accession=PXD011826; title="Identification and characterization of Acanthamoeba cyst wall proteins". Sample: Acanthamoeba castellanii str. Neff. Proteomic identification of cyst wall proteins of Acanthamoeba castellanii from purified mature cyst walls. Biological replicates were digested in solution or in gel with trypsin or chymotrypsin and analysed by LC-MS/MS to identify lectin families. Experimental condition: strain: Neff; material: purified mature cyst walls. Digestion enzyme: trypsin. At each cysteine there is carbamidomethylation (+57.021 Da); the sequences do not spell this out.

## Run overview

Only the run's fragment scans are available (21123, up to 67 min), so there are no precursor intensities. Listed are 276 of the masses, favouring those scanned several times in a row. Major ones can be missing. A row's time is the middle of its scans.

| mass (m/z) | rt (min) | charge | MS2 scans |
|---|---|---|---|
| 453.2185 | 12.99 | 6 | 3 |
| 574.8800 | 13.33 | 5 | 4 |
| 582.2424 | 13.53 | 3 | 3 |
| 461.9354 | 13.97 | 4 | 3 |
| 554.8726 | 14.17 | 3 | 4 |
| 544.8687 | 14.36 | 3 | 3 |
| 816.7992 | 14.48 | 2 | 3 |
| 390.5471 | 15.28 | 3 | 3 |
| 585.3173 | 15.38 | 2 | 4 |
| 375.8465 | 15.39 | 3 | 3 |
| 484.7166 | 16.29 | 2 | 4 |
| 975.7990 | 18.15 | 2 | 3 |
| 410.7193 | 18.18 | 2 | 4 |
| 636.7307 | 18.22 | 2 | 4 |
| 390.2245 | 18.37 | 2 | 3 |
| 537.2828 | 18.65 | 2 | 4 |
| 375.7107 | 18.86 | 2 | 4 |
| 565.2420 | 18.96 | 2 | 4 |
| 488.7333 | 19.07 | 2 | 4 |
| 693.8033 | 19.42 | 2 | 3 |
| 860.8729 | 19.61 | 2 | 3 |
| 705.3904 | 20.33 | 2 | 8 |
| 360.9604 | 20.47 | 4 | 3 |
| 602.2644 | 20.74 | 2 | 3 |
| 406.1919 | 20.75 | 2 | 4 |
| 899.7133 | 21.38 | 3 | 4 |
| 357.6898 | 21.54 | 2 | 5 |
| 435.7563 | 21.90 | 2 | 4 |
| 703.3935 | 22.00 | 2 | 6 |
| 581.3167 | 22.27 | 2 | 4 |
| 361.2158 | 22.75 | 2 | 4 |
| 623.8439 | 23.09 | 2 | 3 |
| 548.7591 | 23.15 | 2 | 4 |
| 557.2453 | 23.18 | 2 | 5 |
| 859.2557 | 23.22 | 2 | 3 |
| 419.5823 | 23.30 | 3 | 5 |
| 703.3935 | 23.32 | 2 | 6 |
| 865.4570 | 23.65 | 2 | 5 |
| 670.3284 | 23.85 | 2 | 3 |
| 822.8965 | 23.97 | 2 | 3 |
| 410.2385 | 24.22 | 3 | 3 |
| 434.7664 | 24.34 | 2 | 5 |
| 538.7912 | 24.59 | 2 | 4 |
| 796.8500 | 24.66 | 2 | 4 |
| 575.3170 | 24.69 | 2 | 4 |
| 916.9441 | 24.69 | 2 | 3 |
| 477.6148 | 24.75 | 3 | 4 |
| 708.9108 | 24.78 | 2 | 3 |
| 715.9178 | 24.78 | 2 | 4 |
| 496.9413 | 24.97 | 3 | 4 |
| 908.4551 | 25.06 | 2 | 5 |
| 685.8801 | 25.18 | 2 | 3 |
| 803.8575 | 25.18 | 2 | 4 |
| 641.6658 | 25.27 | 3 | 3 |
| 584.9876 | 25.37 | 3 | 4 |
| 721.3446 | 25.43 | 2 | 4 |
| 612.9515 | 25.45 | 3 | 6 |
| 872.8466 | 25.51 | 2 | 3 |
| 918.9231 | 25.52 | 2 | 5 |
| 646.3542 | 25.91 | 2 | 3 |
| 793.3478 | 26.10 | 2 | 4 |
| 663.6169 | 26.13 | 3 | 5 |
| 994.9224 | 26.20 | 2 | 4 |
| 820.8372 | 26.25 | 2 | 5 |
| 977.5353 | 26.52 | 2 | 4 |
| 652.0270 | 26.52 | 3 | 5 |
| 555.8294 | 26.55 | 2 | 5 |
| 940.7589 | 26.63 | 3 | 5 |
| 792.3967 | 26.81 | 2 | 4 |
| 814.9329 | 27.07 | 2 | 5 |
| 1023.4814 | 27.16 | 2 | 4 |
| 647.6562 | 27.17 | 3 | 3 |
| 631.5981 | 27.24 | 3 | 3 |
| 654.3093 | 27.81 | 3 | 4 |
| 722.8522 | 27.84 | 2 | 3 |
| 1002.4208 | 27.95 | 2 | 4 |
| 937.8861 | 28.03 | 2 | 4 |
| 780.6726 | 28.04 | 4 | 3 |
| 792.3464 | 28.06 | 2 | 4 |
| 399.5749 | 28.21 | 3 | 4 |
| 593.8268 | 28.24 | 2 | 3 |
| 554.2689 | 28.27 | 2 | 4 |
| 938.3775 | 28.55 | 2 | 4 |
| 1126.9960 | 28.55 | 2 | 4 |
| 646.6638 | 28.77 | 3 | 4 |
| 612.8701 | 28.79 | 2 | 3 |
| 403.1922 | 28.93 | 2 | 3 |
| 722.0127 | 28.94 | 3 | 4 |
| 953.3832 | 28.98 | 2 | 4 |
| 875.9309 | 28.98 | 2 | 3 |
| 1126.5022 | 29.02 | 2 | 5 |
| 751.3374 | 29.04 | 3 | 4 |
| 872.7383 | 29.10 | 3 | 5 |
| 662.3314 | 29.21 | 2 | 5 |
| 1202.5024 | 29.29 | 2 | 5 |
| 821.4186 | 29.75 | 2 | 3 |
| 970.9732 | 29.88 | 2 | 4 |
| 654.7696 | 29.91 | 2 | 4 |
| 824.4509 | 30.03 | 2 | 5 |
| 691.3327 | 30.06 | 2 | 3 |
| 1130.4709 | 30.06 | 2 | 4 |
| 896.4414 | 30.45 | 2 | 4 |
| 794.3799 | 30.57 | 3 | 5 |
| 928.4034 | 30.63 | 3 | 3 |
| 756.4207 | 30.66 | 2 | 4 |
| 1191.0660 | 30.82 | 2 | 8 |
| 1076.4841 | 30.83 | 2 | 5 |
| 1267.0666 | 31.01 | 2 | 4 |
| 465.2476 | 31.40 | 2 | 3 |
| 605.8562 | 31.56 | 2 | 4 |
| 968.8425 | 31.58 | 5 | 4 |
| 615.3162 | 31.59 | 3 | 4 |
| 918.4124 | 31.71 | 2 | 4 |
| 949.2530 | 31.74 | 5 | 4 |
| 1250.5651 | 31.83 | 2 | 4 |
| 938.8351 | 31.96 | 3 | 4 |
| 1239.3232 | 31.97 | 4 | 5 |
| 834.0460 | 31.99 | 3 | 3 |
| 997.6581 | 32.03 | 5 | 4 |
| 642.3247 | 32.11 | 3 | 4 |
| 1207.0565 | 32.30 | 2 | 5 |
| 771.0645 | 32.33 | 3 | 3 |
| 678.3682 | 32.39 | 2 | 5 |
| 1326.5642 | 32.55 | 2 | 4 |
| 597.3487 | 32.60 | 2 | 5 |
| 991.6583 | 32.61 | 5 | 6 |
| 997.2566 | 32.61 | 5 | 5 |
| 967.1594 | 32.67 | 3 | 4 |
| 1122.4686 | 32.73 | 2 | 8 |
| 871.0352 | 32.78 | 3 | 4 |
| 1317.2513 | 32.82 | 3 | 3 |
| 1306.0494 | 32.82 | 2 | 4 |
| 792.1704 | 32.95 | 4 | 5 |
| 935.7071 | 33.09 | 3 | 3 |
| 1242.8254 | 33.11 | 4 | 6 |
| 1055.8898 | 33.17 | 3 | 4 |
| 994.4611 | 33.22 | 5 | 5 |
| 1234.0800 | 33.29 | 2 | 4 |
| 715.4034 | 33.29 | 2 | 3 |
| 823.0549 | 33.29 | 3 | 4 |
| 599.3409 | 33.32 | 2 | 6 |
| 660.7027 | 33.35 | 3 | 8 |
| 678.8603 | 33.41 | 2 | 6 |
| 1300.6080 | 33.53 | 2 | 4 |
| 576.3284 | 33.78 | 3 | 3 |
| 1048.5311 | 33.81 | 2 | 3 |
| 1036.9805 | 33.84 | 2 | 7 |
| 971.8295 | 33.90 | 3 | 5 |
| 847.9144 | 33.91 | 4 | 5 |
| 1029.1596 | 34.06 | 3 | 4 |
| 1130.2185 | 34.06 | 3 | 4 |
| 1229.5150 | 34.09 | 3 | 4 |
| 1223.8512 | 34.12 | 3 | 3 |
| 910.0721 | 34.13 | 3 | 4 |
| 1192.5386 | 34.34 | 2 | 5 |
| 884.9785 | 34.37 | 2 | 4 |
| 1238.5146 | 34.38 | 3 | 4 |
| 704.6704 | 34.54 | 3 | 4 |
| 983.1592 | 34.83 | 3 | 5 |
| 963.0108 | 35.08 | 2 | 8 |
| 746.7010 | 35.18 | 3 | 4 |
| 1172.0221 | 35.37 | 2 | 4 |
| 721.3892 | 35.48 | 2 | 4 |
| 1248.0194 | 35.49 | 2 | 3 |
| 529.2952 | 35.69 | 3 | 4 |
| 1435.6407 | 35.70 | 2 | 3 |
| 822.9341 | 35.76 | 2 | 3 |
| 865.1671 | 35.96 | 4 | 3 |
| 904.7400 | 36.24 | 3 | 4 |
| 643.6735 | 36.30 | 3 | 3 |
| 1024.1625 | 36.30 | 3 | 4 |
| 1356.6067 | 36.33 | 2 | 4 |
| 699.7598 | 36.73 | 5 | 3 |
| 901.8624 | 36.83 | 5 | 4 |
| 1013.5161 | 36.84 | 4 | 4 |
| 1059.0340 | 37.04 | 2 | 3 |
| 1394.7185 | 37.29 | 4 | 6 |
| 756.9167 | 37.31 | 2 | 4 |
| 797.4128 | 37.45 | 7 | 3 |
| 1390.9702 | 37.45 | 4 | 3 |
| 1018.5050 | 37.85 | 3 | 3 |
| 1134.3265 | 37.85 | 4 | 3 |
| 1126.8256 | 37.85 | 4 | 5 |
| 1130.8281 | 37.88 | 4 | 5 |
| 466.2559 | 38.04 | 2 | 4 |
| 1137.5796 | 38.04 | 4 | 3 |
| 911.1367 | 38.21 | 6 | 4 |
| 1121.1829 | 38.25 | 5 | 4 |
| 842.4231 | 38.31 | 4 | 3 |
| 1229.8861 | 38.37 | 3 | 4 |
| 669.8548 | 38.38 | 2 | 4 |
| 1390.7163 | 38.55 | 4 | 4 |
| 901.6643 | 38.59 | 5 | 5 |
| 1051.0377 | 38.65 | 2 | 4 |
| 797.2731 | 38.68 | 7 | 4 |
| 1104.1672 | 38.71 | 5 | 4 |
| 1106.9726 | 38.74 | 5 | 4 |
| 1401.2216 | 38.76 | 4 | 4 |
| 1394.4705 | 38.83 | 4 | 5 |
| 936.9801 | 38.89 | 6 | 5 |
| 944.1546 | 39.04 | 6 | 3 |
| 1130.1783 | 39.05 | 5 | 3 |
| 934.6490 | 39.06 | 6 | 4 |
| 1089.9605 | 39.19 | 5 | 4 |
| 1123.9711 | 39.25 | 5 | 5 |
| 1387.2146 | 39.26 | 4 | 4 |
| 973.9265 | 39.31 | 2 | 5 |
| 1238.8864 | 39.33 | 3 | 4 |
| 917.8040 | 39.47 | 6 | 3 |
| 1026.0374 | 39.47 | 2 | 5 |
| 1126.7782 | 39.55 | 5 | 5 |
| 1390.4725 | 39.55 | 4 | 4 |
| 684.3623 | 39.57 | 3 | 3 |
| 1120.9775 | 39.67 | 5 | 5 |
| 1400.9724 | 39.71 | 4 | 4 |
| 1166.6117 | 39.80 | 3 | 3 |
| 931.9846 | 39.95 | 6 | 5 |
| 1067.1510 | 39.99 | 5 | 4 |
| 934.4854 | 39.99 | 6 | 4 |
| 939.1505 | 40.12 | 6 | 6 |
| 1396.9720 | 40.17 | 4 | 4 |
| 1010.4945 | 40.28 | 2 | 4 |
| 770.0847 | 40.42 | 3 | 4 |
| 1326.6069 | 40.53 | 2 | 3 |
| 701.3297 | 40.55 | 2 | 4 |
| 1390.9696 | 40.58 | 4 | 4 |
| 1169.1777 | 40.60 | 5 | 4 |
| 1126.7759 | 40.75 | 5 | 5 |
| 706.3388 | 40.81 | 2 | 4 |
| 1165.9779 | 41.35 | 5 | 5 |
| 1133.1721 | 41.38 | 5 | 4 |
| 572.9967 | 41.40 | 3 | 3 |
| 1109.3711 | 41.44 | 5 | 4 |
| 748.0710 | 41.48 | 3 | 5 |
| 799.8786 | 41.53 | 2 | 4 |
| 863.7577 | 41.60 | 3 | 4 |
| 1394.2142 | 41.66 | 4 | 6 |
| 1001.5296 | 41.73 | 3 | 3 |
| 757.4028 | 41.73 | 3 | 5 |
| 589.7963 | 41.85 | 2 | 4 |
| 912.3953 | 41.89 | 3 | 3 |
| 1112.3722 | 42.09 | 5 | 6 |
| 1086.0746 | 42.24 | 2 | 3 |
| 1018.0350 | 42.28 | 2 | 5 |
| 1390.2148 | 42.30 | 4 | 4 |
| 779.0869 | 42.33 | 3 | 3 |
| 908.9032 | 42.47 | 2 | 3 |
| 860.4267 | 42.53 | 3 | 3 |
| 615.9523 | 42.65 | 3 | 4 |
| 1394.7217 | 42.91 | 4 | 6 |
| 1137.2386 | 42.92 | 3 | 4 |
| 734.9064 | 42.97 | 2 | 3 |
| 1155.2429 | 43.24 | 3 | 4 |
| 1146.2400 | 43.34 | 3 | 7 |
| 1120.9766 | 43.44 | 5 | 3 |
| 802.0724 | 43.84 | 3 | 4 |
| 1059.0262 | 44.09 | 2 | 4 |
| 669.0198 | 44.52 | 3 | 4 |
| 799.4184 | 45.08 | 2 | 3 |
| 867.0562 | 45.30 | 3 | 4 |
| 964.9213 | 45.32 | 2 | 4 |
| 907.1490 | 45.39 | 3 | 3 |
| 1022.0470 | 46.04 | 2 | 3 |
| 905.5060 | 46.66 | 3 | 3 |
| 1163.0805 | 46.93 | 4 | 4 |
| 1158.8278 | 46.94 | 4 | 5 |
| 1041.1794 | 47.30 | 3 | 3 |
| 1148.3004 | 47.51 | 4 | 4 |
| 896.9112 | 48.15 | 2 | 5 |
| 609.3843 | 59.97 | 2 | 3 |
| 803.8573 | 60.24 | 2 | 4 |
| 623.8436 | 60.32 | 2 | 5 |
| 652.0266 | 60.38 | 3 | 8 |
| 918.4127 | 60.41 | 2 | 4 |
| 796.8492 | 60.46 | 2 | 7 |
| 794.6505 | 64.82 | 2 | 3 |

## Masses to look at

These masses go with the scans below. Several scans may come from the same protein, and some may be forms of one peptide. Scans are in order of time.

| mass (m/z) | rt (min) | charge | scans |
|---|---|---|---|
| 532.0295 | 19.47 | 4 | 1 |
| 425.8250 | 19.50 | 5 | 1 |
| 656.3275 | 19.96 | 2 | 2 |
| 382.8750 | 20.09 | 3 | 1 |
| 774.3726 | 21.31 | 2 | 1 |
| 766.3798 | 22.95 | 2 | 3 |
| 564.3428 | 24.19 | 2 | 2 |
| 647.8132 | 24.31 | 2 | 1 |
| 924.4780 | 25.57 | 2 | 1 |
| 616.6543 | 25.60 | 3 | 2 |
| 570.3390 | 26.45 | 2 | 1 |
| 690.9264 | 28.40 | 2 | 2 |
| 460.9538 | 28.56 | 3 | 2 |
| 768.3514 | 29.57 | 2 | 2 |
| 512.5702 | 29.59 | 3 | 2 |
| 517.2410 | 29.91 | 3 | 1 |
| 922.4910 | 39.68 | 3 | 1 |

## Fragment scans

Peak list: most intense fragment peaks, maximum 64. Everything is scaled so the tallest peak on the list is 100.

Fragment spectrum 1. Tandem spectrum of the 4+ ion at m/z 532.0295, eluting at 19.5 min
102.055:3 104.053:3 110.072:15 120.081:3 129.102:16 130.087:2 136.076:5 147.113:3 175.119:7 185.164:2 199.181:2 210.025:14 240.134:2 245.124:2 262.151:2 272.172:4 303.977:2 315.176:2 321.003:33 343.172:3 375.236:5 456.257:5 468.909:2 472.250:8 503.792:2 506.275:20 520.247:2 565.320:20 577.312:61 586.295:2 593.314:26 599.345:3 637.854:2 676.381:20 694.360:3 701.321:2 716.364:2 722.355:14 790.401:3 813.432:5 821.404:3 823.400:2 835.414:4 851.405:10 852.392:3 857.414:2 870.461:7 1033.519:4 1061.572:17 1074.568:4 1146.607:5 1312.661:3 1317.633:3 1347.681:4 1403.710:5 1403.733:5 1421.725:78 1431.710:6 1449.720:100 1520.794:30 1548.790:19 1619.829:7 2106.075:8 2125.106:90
Peaks accounted for: 102.055 imm. E | 104.053 imm. M | 110.072 imm. H | 136.076 imm. Y | 175.119 y1 | 245.124 y2-NH3 | 262.151 y2 | 315.176 a3 | 343.172 b3 | 375.236 y3 | 456.257 b4 | 506.275 y4 | 565.320 a5 | 577.312 y5 | 593.314 b5 | 637.854 y11 2+ | 676.381 y6 | 694.360 a6 | 716.364 b12-H2O 2+ | 722.355 b6 | 813.432 y7 | 823.400 a7 | 851.405 b7 | 870.461 y8 | 1033.519 y9 | 1074.568 b9-H2O | 1146.607 y10 | 1312.661 b11 | 1403.733 y12 | 1421.725 a12 | 1431.710 b12-H2O | 1449.720 b12 | 1520.794 a13 | 1548.790 b13 | 1619.829 b14 | 2125.106 p
Peptide call: GRELHEEKLYGHVAMISR, probability 99%
Source protein: HAM1-like N-terminal domain-containing protein (ACA1_113500, L8H497)

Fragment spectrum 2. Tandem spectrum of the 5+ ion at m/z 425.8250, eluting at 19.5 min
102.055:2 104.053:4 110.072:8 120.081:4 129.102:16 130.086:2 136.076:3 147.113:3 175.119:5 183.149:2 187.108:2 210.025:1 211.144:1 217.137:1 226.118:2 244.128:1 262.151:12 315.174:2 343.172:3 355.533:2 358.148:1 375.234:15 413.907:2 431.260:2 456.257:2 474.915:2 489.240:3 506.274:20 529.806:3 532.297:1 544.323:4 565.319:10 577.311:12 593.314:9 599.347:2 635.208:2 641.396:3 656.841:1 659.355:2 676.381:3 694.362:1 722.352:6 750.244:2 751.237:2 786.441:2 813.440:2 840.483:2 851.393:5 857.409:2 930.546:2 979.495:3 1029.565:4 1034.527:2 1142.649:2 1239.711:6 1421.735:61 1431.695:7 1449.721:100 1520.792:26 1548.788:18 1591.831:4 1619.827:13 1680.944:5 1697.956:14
Same neutral mass as scan 1, at another charge and at about the same time. Shared peaks include scan 1's b14, y1, y2, y3, y4, y5, y6 and y7.
Peaks accounted for: 102.055 imm. E | 104.053 imm. M | 110.072 imm. H | 136.076 imm. Y | 175.119 y1 | 262.151 y2 | 315.174 a3 | 343.172 b3 | 358.148 int. YGH | 375.234 y3 | 456.257 b4 | 506.274 y4 | 565.319 a5 | 577.311 y5 | 593.314 b5 | 656.841 b11 2+ | 659.355 y6-NH3 | 676.381 y6 | 694.362 a6 | 722.352 b6 | 813.440 y7 | 851.393 b7 | 979.495 b8 | 1421.735 a12 | 1449.721 b12 | 1520.792 a13 | 1548.788 b13 | 1591.831 a14 | 1619.827 b14
Peptide call: GRELHEEKLYGHVAMISR, probability 99%
Source protein: HAM1-like N-terminal domain-containing protein (ACA1_113500, L8H497)

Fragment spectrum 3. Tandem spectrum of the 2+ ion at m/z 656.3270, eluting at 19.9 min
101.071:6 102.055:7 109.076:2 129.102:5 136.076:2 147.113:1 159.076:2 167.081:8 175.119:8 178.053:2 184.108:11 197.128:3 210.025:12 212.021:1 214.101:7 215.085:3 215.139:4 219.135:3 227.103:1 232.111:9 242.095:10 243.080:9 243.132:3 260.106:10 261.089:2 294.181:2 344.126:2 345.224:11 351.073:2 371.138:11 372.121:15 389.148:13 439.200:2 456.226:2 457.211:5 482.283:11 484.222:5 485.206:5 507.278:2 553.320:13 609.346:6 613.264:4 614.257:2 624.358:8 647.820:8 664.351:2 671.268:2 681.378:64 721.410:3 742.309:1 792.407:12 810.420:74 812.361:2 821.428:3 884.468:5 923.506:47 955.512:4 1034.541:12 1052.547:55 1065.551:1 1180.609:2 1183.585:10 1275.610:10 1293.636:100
Peaks accounted for: 101.071 a1 | 102.055 imm. E | 175.119 y1 | 215.139 int. EI-CO | 232.111 a2 | 242.095 b2-H2O | 243.080 b2-NH3 | 243.132 int. EI | 260.106 b2 | 261.089 int. ME | 345.224 y3 | 371.138 b3-H2O | 372.121 b3-NH3 | 389.148 b3 | 482.283 y4 | 484.222 b9 2+ | 485.206 b4-NH3 | 553.320 y5 | 613.264 b5-H2O | 624.358 y6 | 647.820 p-NH3 2+ | 664.351 y7-NH3 | 671.268 b6-NH3 | 681.378 y7 | 742.309 b7-NH3 | 792.407 y8-H2O | 810.420 y8 | 812.361 b8-H2O | 923.506 y9 | 1034.541 y10-H2O | 1052.547 y10 | 1183.585 y11
Peptide call: QMEIEGAAHGLR, probability 99%
Source protein: HAM1-like N-terminal domain-containing protein (ACA1_113500, L8H497)
Further peaks fit a co-eluting peptide: INQAYTIATSTK, charge 2, m/z 655.85; its peaks: 147.113 y1 | 507.278 y5 | 721.410 y7 | 884.468 y8 | 955.512 y9

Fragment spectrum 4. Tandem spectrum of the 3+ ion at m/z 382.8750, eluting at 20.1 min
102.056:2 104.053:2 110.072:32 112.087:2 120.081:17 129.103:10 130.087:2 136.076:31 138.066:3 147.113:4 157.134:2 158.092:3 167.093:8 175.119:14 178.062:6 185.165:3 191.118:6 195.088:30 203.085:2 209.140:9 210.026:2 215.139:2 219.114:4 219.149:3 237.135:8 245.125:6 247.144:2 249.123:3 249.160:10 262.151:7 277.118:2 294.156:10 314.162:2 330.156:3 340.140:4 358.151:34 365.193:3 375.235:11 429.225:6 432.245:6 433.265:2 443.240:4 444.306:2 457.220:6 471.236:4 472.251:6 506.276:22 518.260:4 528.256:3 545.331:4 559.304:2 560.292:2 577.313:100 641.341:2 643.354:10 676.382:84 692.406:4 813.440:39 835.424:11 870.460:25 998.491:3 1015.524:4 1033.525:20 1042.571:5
Compared with scan 2, the neutral mass is about 978.49 Da lighter. The peaks in common include that scan's y1, y2, y3, y4, y5, y6 and y7. Shifted by that mass: scan 2's b12 to 471.236 (b4 here), b14 to 641.341 (b6 here).
Peaks accounted for: 104.053 imm. M | 110.072 imm. H | 112.087 imm. R-NH3 | 136.076 imm. Y | 158.092 y1-NH3 | 167.093 int. GH-CO | 175.119 y1 | 195.088 int. GH | 203.085 int. AM | 209.140 int. HV-CO | 237.135 int. HV | 245.125 y2-NH3 | 249.160 a2 | 262.151 y2 | 294.156 int. GHV | 358.151 int. YGH | 365.193 int. GHVA | 375.235 y3 | 443.240 b8 2+ | 457.220 int. YGHV | 471.236 b4 | 506.276 y4 | 559.304 y5-H2O | 560.292 y5-NH3 | 577.313 y5 | 641.341 b6 | 676.382 y6 | 813.440 y7 | 870.460 y8 | 1015.524 y9-H2O | 1033.525 y9
Peptide call: LYGHVAMISR, probability 99%
Source protein: HAM1-like N-terminal domain-containing protein (ACA1_113500, L8H497)

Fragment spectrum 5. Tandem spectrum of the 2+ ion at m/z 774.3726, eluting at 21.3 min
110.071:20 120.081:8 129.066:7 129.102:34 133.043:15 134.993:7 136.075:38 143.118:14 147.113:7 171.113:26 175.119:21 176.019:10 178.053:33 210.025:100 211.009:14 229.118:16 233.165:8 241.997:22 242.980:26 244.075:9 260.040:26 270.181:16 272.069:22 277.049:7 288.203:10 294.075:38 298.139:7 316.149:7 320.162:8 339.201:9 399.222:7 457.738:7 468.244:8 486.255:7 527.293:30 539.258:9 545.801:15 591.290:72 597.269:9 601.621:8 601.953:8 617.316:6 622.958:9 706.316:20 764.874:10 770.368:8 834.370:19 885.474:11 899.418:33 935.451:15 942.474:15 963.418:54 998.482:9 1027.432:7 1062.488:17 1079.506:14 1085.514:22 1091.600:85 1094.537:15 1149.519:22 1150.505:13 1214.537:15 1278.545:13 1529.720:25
Peaks accounted for: 143.118 a2 | 171.113 b2 | 175.119 y1 | 270.181 b3 | 298.139 int. VES-H2O | 316.149 int. VES | 399.222 b4 | 468.244 b5-H2O | 486.255 b5 | 527.293 y5-CH4SO | 591.290 y5 | 706.316 y6 | 834.370 y7 | 899.418 y8-CH4SO | 963.418 y8 | 998.482 y9-CH4SO | 1062.488 y9 | 1085.514 y10-CH4SO | 1149.519 y10
Peptide call: GIVESVEQDPATM[Oxidation]R, probability 99%
Source protein: HAM1-like N-terminal domain-containing protein (ACA1_113500, L8H497)

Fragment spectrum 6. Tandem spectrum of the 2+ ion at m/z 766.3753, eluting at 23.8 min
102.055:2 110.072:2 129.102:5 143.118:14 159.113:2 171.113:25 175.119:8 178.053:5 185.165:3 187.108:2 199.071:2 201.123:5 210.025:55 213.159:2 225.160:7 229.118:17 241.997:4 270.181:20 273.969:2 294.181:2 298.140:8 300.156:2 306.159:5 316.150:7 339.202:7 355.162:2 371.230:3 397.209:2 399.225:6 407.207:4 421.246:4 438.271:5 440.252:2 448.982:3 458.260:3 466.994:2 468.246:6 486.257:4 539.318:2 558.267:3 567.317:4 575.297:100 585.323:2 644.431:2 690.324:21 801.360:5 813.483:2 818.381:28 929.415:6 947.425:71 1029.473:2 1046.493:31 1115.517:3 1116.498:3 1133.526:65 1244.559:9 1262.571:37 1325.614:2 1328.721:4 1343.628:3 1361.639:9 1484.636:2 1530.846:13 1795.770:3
Against scan 5, this peptide measures about 15.99 Da lighter. The peaks in common include scan 5's b2, b3, b4, b5 and y1. Moved by the same mass: scan 5's y5 to 575.297, y6 to 690.324, y7 to 818.381, y8 to 947.425, y9 to 1046.493.
Peaks accounted for: 102.055 imm. E | 143.118 a2 | 159.113 int. SV-CO | 171.113 b2 | 175.119 y1 | 185.165 int. IV-CO | 187.108 int. SV | 201.123 int. VE-CO | 213.159 int. IV | 229.118 int. VE | 270.181 b3 | 298.140 int. VES-H2O | 306.159 y2 | 316.150 int. VES | 371.230 a4 | 399.225 b4 | 407.207 y3 | 458.260 a5 | 468.246 b5-H2O | 486.257 b5 | 558.267 y5-NH3 | 567.317 b6-H2O | 575.297 y5 | 585.323 b6 | 690.324 y6 | 801.360 y7-NH3 | 818.381 y7 | 929.415 y8-H2O | 947.425 y8 | 1029.473 y9-NH3 | 1046.493 y9 | 1115.517 y10-H2O | 1116.498 y10-NH3 | 1133.526 y10 | 1244.559 y11-H2O | 1262.571 y11 | 1343.628 y12-H2O | 1361.639 y12
Peptide call: GIVESVEQDPATMR, probability 99%
Source protein: HAM1-like N-terminal domain-containing protein (ACA1_113500, L8H497)

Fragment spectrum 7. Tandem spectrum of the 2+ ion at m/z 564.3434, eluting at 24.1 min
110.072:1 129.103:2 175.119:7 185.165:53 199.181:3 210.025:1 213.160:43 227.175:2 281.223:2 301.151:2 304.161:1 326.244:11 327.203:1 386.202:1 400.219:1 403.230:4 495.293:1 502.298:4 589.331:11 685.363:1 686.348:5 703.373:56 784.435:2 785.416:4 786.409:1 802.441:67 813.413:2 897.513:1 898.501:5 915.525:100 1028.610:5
Peaks accounted for: 175.119 y1 | 185.165 a2 | 199.181 int. II-CO | 213.160 b2 | 227.175 int. II | 301.151 int. VNS | 304.161 y2 | 326.244 b3 | 327.203 int. IVN | 386.202 y3-NH3 | 400.219 int. VNSV | 403.230 y3 | 502.298 y4 | 589.331 y5 | 685.363 y6-H2O | 686.348 y6-NH3 | 703.373 y6 | 784.435 y7-H2O | 785.416 y7-NH3 | 802.441 y7 | 897.513 y8-H2O | 898.501 y8-NH3 | 915.525 y8 | 1028.610 y9
Peptide call: VIIVNSVVER, probability 99%
Source protein: HAM1-like N-terminal domain-containing protein (ACA1_113500, L8H497)

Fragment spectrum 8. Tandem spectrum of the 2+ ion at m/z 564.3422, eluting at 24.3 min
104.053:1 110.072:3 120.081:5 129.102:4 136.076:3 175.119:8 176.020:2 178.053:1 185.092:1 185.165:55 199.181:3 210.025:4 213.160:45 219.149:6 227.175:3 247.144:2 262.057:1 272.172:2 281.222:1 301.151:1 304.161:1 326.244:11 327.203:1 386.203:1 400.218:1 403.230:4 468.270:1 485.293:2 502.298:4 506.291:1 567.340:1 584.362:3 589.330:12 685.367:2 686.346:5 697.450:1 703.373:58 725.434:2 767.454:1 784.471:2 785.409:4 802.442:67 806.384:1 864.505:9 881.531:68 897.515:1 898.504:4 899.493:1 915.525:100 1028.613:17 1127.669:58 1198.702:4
Same precursor as scan 7 and at about the same time. Recurring here: scan 7's y2, y3, y4, y5, y6, y7, y8 and y9.
Peaks accounted for: 175.119 y1 | 185.165 a2 | 199.181 int. II-CO | 213.160 b2 | 227.175 int. II | 301.151 int. VNS | 304.161 y2 | 326.244 b3 | 327.203 int. IVN | 386.203 y3-NH3 | 400.218 int. VNSV | 403.230 y3 | 502.298 y4 | 506.291 y9-NH3 2+ | 589.330 y5 | 685.367 y6-H2O | 686.346 y6-NH3 | 703.373 y6 | 785.409 y7-NH3 | 802.442 y7 | 897.515 y8-H2O | 898.504 y8-NH3 | 915.525 y8 | 1028.613 y9
Peptide call: VIIVNSVVER, probability 99%
Source protein: HAM1-like N-terminal domain-containing protein (ACA1_113500, L8H497)

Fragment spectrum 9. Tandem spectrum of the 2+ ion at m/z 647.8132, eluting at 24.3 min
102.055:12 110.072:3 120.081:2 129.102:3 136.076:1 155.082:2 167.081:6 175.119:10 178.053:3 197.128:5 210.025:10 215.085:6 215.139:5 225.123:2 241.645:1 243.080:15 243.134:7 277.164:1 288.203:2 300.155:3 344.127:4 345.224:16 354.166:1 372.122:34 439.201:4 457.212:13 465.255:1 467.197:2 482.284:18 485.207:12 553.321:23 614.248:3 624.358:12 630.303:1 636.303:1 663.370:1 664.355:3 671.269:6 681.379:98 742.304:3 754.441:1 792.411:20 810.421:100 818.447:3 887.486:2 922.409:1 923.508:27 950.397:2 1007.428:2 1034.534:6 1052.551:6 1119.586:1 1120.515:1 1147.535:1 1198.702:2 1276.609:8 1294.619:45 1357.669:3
Compared with scan 3, this peptide measures about 17.03 Da lighter. Recurring here: that scan's y3, y4, y5, y6, y7, y8, y9 and y10. Shifted by that mass: that scan's b2 to 243.080, b3 to 372.122.
Peaks accounted for: 102.055 imm. E | 110.072 imm. H | 175.119 y1 | 215.085 a2 | 215.139 int. EI-CO | 225.123 int. EI-H2O | 243.080 b2 | 243.134 int. EI | 288.203 y2 | 300.155 int. IEG | 344.127 a3 | 345.224 y3 | 372.122 b3 | 457.212 a4 | 465.255 y4-NH3 | 467.197 b4-H2O | 482.284 y4 | 485.207 b4 | 553.321 y5 | 614.248 b5 | 624.358 y6 | 664.355 y7-NH3 | 671.269 b6 | 681.379 y7 | 742.304 b7 | 792.411 y8-H2O | 810.421 y8 | 922.409 a9 | 923.508 y9 | 950.397 b9 | 1007.428 b10 | 1034.534 y10-H2O | 1052.551 y10 | 1120.515 b11 | 1294.619 p
Peptide call: [Gln->pyro-Glu]-QMEIEGAAHGLR, probability 99%
Source protein: HAM1-like N-terminal domain-containing protein (ACA1_113500, L8H497)

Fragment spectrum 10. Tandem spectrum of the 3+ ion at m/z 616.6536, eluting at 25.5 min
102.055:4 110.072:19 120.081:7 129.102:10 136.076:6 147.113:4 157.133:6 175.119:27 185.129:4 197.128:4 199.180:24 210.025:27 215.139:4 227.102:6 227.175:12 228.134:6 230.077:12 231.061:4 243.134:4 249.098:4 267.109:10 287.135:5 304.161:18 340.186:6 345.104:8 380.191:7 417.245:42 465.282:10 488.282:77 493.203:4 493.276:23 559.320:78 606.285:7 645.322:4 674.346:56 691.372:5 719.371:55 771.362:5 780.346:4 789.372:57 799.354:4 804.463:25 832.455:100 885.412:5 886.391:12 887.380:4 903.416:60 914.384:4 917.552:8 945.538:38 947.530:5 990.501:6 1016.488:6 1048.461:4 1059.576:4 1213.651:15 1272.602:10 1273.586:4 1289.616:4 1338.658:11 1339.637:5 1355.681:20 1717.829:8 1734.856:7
Peaks accounted for: 102.055 imm. E | 110.072 imm. H | 157.133 int. AI-CO | 175.119 y1 | 185.129 int. AI | 199.180 a2 | 215.139 int. LE-CO | 227.102 int. PE | 227.175 b2 | 228.134 int. LN | 230.077 int. ND | 231.061 int. DD | 243.134 int. LE | 249.098 int. EH-H2O | 267.109 int. EH | 287.135 y2-NH3 | 304.161 y2 | 340.186 int. PEL | 345.104 int. NDD | 380.191 int. LEH | 417.245 y3 | 465.282 a4 | 488.282 y4 | 493.203 int. EHPE | 493.276 b4 | 559.320 y5 | 645.322 b11 2+ | 674.346 y6 | 691.372 a6 | 719.371 b6 | 771.362 y7-H2O | 789.372 y7 | 804.463 a7 | 832.455 b7 | 885.412 y8-H2O | 886.391 y8-NH3 | 903.416 y8 | 945.538 b8 | 1059.576 b9 | 1272.602 b11-NH3 | 1338.658 y12-NH3 | 1355.681 y12 | 1717.829 y15-NH3 | 1734.856 y15
Peptide call: ILEHPELLNDDAAIER, probability 99%
Source protein: HAM1-like N-terminal domain-containing protein (ACA1_113500, L8H497)

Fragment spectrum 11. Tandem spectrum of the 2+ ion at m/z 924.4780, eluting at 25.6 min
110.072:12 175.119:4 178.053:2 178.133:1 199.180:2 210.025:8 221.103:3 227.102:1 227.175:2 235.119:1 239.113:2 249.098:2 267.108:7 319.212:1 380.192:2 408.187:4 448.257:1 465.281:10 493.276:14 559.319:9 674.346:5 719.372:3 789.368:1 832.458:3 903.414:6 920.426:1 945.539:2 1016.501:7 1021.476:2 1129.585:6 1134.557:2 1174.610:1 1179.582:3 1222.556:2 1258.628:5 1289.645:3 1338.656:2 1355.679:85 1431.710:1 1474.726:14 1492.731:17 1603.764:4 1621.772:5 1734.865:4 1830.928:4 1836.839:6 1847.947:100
The same neutral mass as scan 10, in a different charge state and at about the same time. Recurring here: that scan's b8, y1, y5, y6, y7, y8, y12 and y15.
Peaks accounted for: 110.072 imm. H | 175.119 y1 | 199.180 a2 | 227.102 int. PE | 227.175 b2 | 235.119 int. HP | 239.113 int. EH-CO | 249.098 int. EH-H2O | 267.108 int. EH | 380.192 int. LEH | 465.281 a4 | 493.276 b4 | 559.319 y5 | 674.346 y6 | 719.372 b6 | 789.368 y7 | 832.458 b7 | 903.414 y8 | 945.539 b8 | 1016.501 y9 | 1129.585 y10 | 1174.610 b10 | 1258.628 y11 | 1289.645 b11 | 1338.656 y12-NH3 | 1355.679 y12 | 1431.710 b13 | 1474.726 y13-H2O | 1492.731 y13 | 1603.764 y14-H2O | 1621.772 y14 | 1734.865 y15 | 1847.947 p
Peptide call: ILEHPELLNDDAAIER, probability 99%
Source protein: HAM1-like N-terminal domain-containing protein (ACA1_113500, L8H497)

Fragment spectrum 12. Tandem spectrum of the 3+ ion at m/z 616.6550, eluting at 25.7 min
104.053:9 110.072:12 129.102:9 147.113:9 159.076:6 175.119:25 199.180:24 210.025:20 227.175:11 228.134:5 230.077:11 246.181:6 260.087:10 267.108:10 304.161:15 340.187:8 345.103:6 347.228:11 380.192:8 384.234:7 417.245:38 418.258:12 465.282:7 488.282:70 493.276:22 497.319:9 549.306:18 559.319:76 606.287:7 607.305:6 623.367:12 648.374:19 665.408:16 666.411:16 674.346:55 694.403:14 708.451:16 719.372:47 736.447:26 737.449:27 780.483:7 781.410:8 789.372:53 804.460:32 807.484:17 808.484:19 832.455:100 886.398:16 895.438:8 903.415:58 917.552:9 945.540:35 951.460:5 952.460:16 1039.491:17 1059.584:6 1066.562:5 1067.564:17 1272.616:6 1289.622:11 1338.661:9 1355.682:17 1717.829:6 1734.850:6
Same neutral mass as scan 11, in a different charge state and at about the same time. Shared peaks include scan 11's b8, y1, y5, y6, y7, y8, y12 and y15.
Peaks accounted for: 110.072 imm. H | 175.119 y1 | 199.180 a2 | 227.175 b2 | 230.077 int. ND | 267.108 int. EH | 304.161 y2 | 340.187 int. PEL | 345.103 int. NDD | 380.192 int. LEH | 417.245 y3 | 465.282 a4 | 488.282 y4 | 493.276 b4 | 559.319 y5 | 674.346 y6 | 719.372 b6 | 789.372 y7 | 804.460 a7 | 832.455 b7 | 903.415 y8 | 945.540 b8 | 1059.584 b9 | 1272.616 b11-NH3 | 1338.661 y12-NH3 | 1355.682 y12 | 1717.829 y15-NH3 | 1734.850 y15
Peptide call: ILEHPELLNDDAAIER, probability 99%
Source protein: HAM1-like N-terminal domain-containing protein (ACA1_113500, L8H497)
Further peaks fit a co-eluting peptide: LNRLPAAASGDMVMATVK, charge 3, m/z 615.66; its peaks: 147.113 y1 | 228.134 b2 | 246.181 y2 | 347.228 y3 | 384.234 b3 | 497.319 b4 | 549.306 y5 | 648.374 y6 | 665.408 b6 | 736.447 b7 | 807.484 b8 | 951.460 y9 | 1066.562 b11

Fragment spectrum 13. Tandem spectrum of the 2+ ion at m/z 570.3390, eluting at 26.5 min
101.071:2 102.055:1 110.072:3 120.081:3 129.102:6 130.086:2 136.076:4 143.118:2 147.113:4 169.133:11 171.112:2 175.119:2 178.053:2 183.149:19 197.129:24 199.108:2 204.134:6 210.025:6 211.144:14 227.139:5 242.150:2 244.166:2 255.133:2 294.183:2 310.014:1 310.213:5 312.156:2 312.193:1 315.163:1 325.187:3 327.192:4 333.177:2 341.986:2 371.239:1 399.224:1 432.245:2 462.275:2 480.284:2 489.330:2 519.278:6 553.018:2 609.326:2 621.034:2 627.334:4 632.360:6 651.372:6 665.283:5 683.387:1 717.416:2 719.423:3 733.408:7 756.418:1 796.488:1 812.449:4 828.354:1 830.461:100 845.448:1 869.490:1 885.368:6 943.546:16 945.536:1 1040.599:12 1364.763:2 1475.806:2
Peaks accounted for: 102.055 imm. E | 129.102 y1-H2O | 130.086 y1-NH3 | 147.113 y1 | 169.133 a2 | 171.112 int. PT-CO | 183.149 int. PL-CO | 197.129 b2 | 199.108 int. PT | 204.134 y2 | 211.144 int. PL | 294.183 int. LPT-H2O | 310.213 b3 | 312.193 int. LPT | 315.163 y3-H2O | 333.177 y3 | 399.224 int. PTIS | 432.245 y4 | 519.278 y5 | 627.334 int. PTISVE | 632.360 y6 | 733.408 y7 | 812.449 y8-H2O | 830.461 y8 | 943.546 y9 | 1040.599 y10
Peptide call: VPLPTISVEGK, probability 99%
Source protein: HAM1-like N-terminal domain-containing protein (ACA1_113500, L8H497)

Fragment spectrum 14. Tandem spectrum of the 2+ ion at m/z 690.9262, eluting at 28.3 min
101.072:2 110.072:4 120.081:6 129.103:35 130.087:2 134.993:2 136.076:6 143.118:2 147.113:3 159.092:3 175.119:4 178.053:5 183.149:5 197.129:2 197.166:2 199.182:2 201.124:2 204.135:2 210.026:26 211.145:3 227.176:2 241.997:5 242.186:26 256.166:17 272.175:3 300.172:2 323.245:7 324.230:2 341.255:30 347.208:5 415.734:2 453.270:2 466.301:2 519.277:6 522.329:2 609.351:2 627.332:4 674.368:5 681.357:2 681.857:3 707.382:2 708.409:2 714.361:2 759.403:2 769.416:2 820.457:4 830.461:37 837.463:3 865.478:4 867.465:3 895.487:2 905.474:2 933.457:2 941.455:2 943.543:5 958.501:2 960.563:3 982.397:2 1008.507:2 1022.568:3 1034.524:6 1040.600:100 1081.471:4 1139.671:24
Relative to scan 13, the neutral mass is about 241.17 Da heavier. Recurring here: that scan's y1, y2, y5, y8, y9 and y10.
Peaks accounted for: 129.103 y1-H2O | 130.087 y1-NH3 | 147.113 y1 | 183.149 int. PL-CO | 197.129 int. VP | 201.124 int. IS | 204.135 y2 | 211.145 int. PL | 242.186 b2 | 323.245 b3-H2O | 324.230 b3-NH3 | 341.255 b3 | 415.734 y8 2+ | 466.301 b9-H2O 2+ | 519.277 y5 | 522.329 int. PLPTI | 627.332 int. PTISVE | 830.461 y8 | 943.543 y9 | 1040.600 y10 | 1139.671 y11
Peptide call: LKVPLPTISVEGK, probability 99%
Source protein: HAM1-like N-terminal domain-containing protein (ACA1_113500, L8H497)

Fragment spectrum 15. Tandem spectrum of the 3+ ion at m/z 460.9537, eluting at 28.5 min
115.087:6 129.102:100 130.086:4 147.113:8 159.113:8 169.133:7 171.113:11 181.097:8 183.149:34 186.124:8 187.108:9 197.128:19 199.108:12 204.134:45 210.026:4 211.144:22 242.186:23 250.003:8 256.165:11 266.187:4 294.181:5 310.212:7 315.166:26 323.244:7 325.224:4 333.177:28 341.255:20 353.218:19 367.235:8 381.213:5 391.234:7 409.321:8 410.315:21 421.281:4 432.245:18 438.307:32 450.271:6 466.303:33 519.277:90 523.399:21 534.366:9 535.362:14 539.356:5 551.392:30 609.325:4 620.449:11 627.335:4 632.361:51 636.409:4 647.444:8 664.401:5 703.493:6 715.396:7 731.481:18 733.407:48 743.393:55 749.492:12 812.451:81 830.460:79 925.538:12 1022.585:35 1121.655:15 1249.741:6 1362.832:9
Same neutral mass as scan 14, in a different charge state and at about the same time. The peaks in common include that scan's b2, b3, y1, y2, y5 and y8.
Peaks accounted for: 129.102 y1-H2O | 130.086 y1-NH3 | 147.113 y1 | 169.133 int. VP-CO | 171.113 int. PT-CO | 181.097 int. PT-H2O | 186.124 y2-H2O | 187.108 y2-NH3 | 197.128 int. VP | 199.108 int. PT | 204.134 y2 | 211.144 b4-NH3 2+ | 242.186 b2 | 310.212 int. VPL | 315.166 y3-H2O | 323.244 b3-H2O | 325.224 int. KVP | 333.177 y3 | 341.255 b3 | 410.315 a4 | 421.281 b4-NH3 | 432.245 y4 | 438.307 b4 | 466.303 b9-H2O 2+ | 519.277 y5 | 523.399 a5 | 534.366 b5-NH3 | 551.392 b5 | 627.335 int. PTISVE | 632.361 y6 | 715.396 y7-H2O | 731.481 b7-H2O | 733.407 y7 | 749.492 b7 | 812.451 y8-H2O | 830.460 y8 | 925.538 y9-H2O | 1022.585 y10-H2O | 1121.655 y11-H2O | 1249.741 y12-H2O
Peptide call: LKVPLPTISVEGK, probability 99%
Source protein: HAM1-like N-terminal domain-containing protein (ACA1_113500, L8H497)

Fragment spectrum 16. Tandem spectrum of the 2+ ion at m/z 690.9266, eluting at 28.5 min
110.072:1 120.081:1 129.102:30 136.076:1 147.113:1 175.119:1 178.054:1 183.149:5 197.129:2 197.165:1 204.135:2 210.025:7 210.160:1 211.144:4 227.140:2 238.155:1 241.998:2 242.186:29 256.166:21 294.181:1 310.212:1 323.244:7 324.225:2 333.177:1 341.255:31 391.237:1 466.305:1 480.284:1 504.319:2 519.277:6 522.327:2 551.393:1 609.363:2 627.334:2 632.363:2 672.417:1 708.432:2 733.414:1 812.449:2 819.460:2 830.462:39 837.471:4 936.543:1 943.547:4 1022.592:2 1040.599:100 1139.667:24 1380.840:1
The same neutral mass as scan 15, in a different charge state and at about the same time. Recurring here: scan 15's b5, y1, y2, y3, y5, y6, y7 and y8.
Peaks accounted for: 129.102 y1-H2O | 147.113 y1 | 183.149 int. PL-CO | 197.129 int. VP | 204.135 y2 | 211.144 int. PL | 242.186 b2 | 310.212 int. VPL | 323.244 b3-H2O | 324.225 b3-NH3 | 333.177 y3 | 341.255 b3 | 466.305 b9-H2O 2+ | 519.277 y5 | 522.327 int. PLPTI | 551.393 b5 | 609.363 b12-NH3 2+ | 627.334 int. PTISVE | 632.363 y6 | 733.414 y7 | 812.449 y8-H2O | 830.462 y8 | 943.547 y9 | 1022.592 y10-H2O | 1040.599 y10 | 1139.667 y11 | 1380.840 p
Peptide call: LKVPLPTISVEGK, probability 99%
Source protein: HAM1-like N-terminal domain-containing protein (ACA1_113500, L8H497)

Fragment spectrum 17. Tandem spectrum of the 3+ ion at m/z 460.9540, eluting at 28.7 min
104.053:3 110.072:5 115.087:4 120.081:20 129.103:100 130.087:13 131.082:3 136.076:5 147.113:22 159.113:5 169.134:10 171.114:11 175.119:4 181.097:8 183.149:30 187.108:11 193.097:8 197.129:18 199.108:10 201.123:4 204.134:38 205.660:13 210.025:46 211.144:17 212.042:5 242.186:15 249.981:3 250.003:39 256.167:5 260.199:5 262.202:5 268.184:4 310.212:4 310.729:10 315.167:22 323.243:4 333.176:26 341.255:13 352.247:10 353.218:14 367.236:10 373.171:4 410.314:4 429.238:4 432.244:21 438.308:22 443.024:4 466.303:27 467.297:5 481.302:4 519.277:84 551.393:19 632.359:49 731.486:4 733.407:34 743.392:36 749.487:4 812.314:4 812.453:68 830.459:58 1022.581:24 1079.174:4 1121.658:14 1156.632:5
The same precursor as scan 15 and at about the same time. Recurring here: that scan's y1, y2, y3, y4, y5, y6, y7 and y8.
Peaks accounted for: 129.103 y1-H2O | 130.087 y1-NH3 | 147.113 y1 | 169.134 int. VP-CO | 171.114 int. PT-CO | 181.097 int. PT-H2O | 187.108 y2-NH3 | 197.129 int. VP | 199.108 int. PT | 201.123 int. IS | 204.134 y2 | 211.144 b4-NH3 2+ | 242.186 b2 | 310.212 int. VPL | 315.167 y3-H2O | 323.243 b3-H2O | 333.176 y3 | 341.255 b3 | 373.171 int. SVEG | 410.314 a4 | 432.244 y4 | 438.308 b4 | 466.303 b9-H2O 2+ | 519.277 y5 | 551.393 b5 | 632.359 y6 | 731.486 b7-H2O | 733.407 y7 | 749.487 b7 | 812.453 y8-H2O | 830.459 y8 | 1022.581 y10-H2O | 1121.658 y11-H2O
Peptide call: LKVPLPTISVEGK, probability 99%
Source protein: HAM1-like N-terminal domain-containing protein (ACA1_113500, L8H497)

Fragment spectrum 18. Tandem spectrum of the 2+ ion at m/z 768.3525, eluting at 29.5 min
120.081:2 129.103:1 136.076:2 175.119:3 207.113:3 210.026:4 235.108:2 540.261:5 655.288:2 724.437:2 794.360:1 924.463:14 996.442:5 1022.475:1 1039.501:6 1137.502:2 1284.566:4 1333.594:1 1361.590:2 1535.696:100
Peaks accounted for: 120.081 imm. F | 136.076 imm. Y | 175.119 y1 | 207.113 a2 | 235.108 b2 | 540.261 y4 | 655.288 y5 | 794.360 y6-NH3 | 996.442 b8 | 1022.475 y8-NH3 | 1039.501 y8 | 1137.502 y9-NH3 | 1284.566 y10-NH3 | 1333.594 a11 | 1361.590 b11 | 1535.696 p
Peptide call: AYFDDLRDYMAR, probability 99%
Source protein: HAM1-like N-terminal domain-containing protein (ACA1_113500, L8H497)

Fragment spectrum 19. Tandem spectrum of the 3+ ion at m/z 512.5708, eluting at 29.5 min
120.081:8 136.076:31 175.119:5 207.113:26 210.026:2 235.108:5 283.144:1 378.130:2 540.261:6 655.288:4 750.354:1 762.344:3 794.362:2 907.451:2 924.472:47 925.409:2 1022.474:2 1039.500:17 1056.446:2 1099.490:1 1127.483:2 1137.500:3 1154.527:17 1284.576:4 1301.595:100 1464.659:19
The same neutral mass as scan 18, in a different charge state and at about the same time. The peaks in common include scan 18's b2, y1, y4, y5 and y8.
Peaks accounted for: 120.081 imm. F | 136.076 imm. Y | 175.119 y1 | 207.113 a2 | 235.108 b2 | 378.130 int. FDD | 540.261 y4 | 655.288 y5 | 794.362 y6-NH3 | 907.451 y7-NH3 | 924.472 y7 | 1022.474 y8-NH3 | 1039.500 y8 | 1137.500 y9-NH3 | 1154.527 y9 | 1284.576 y10-NH3 | 1301.595 y10 | 1464.659 y11
Peptide call: AYFDDLRDYMAR, probability 99%
Source protein: HAM1-like N-terminal domain-containing protein (ACA1_113500, L8H497)

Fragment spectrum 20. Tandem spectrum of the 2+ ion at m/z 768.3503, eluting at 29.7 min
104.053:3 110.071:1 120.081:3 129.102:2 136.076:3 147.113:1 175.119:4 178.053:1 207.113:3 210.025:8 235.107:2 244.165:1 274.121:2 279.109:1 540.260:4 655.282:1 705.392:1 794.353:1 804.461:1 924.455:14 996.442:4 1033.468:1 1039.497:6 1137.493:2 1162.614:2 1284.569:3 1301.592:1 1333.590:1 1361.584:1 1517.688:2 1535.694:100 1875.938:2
Same precursor as scan 18 and at about the same time. Shared peaks include scan 18's b2, b8, b11, y1, y4, y5 and y8.
Peaks accounted for: 104.053 imm. M | 120.081 imm. F | 136.076 imm. Y | 175.119 y1 | 207.113 a2 | 235.107 b2 | 540.260 y4 | 655.282 y5 | 794.353 y6-NH3 | 996.442 b8 | 1039.497 y8 | 1137.493 y9-NH3 | 1284.569 y10-NH3 | 1301.592 y10 | 1333.590 a11 | 1361.584 b11 | 1535.694 p
Peptide call: AYFDDLRDYMAR, probability 99%
Source protein: HAM1-like N-terminal domain-containing protein (ACA1_113500, L8H497)

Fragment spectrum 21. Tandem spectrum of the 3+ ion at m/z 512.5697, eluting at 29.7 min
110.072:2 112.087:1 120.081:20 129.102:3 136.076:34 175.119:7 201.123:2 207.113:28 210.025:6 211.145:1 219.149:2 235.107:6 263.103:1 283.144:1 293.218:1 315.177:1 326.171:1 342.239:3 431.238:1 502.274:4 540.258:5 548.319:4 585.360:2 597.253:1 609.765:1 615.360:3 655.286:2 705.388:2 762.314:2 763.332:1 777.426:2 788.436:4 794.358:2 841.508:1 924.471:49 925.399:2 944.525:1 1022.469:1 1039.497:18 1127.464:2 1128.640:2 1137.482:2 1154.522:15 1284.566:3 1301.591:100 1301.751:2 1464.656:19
The same neutral mass as scan 20, at another charge and at about the same time. Recurring here: scan 20's b2, y1, y4, y5, y8 and y10.
Peaks accounted for: 112.087 imm. R-NH3 | 120.081 imm. F | 136.076 imm. Y | 175.119 y1 | 207.113 a2 | 235.107 b2 | 263.103 int. FD | 540.258 y4 | 655.286 y5 | 794.358 y6-NH3 | 924.471 y7 | 1022.469 y8-NH3 | 1039.497 y8 | 1154.522 y9 | 1284.566 y10-NH3 | 1301.591 y10 | 1464.656 y11
Peptide call: AYFDDLRDYMAR, probability 99%
Source protein: HAM1-like N-terminal domain-containing protein (ACA1_113500, L8H497)

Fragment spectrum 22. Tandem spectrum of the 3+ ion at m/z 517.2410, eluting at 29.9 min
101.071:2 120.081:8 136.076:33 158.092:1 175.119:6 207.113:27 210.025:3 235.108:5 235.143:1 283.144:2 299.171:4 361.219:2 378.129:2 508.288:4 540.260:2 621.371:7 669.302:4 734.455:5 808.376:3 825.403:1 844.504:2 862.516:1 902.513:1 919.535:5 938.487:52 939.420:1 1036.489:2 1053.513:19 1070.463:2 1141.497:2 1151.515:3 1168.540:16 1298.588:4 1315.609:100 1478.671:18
Peaks accounted for: nothing assigned
Peptide call: no peptide assigned

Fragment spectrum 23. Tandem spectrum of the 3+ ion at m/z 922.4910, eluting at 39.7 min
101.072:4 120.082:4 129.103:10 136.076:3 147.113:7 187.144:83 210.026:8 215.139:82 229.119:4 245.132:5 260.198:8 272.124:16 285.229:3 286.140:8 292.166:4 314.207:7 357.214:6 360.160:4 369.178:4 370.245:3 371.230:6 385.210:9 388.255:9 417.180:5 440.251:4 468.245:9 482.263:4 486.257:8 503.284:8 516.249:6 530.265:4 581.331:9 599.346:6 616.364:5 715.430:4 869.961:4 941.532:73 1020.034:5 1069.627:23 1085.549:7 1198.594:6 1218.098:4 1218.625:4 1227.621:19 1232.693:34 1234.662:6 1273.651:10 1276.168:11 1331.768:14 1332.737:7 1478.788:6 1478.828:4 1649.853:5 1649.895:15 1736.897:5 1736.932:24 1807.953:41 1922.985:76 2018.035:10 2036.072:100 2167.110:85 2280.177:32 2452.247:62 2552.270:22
Peaks accounted for: 101.072 imm. Q | 120.082 imm. F | 129.103 y1-H2O | 136.076 imm. Y | 147.113 y1 | 187.144 a2 | 215.139 b2 | 229.119 int. DL | 245.132 int. LM | 260.198 y2 | 272.124 int. VGD | 286.140 int. GDL | 292.166 int. YK | 314.207 b3 | 360.160 int. DLM | 370.245 y3-H2O | 371.230 b4 | 385.210 int. LVGD | 388.255 y3 | 417.180 int. GDLM | 468.245 b5-H2O | 486.257 b5 | 503.284 y4 | 581.331 b6-H2O | 599.346 b6 | 616.364 y5 | 715.430 y6 | 941.532 y8 | 1069.627 y9 | 1218.098 y22-NH3 2+ | 1232.693 y10 | 1276.168 y23 2+ | 1331.768 y11 | 1478.828 y12 | 1649.895 y14 | 1736.932 y15 | 1807.953 y16 | 1922.985 y17 | 2036.072 y18 | 2167.110 y19 | 2280.177 y20 | 2452.247 y22
Peptide call: TLVGDLMLDASGNFVYKPEVLDQLK, probability 90%
Source protein: HAM1-like N-terminal domain-containing protein (ACA1_113500, L8H497)

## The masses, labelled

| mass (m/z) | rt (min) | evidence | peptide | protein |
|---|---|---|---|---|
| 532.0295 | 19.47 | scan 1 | GRELHEEKLYGHVAMISR | HAM1-like N-terminal domain-containing protein (L8H497) |
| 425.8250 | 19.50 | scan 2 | GRELHEEKLYGHVAMISR | HAM1-like N-terminal domain-containing protein (L8H497) |
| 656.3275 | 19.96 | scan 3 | QMEIEGAAHGLR | HAM1-like N-terminal domain-containing protein (L8H497) |
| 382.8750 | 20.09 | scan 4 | LYGHVAMISR | HAM1-like N-terminal domain-containing protein (L8H497) |
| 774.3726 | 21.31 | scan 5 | GIVESVEQDPATM[Oxidation]R | HAM1-like N-terminal domain-containing protein (L8H497) |
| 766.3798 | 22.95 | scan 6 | GIVESVEQDPATMR | HAM1-like N-terminal domain-containing protein (L8H497) |
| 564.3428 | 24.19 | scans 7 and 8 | VIIVNSVVER | HAM1-like N-terminal domain-containing protein (L8H497) |
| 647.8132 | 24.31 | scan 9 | [Gln->pyro-Glu]-QMEIEGAAHGLR | HAM1-like N-terminal domain-containing protein (L8H497) |
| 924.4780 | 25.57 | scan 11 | ILEHPELLNDDAAIER | HAM1-like N-terminal domain-containing protein (L8H497) |
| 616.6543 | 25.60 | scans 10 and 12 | ILEHPELLNDDAAIER | HAM1-like N-terminal domain-containing protein (L8H497) |
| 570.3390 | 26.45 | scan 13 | VPLPTISVEGK | HAM1-like N-terminal domain-containing protein (L8H497) |
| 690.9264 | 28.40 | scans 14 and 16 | LKVPLPTISVEGK | HAM1-like N-terminal domain-containing protein (L8H497) |
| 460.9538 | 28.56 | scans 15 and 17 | LKVPLPTISVEGK | HAM1-like N-terminal domain-containing protein (L8H497) |
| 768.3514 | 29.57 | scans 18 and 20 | AYFDDLRDYMAR | HAM1-like N-terminal domain-containing protein (L8H497) |
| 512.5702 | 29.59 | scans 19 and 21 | AYFDDLRDYMAR | HAM1-like N-terminal domain-containing protein (L8H497) |
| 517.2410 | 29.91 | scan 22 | not assigned | - |
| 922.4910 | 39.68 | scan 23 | TLVGDLMLDASGNFVYKPEVLDQLK | HAM1-like N-terminal domain-containing protein (L8H497) |

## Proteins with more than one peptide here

- Scans 1, 2, 3, 4, 5, 6, 7, 8, 9, 10, 11, 12, 13, 14, 15, 16, 17, 18, 19, 20, 21 and 23: 10 peptides of HAM1-like N-terminal domain-containing protein (ACA1_113500, L8H497). These scans cover residues 368-395, 403-420, 424-437, 444-491 and 526-537 of its 685 residues.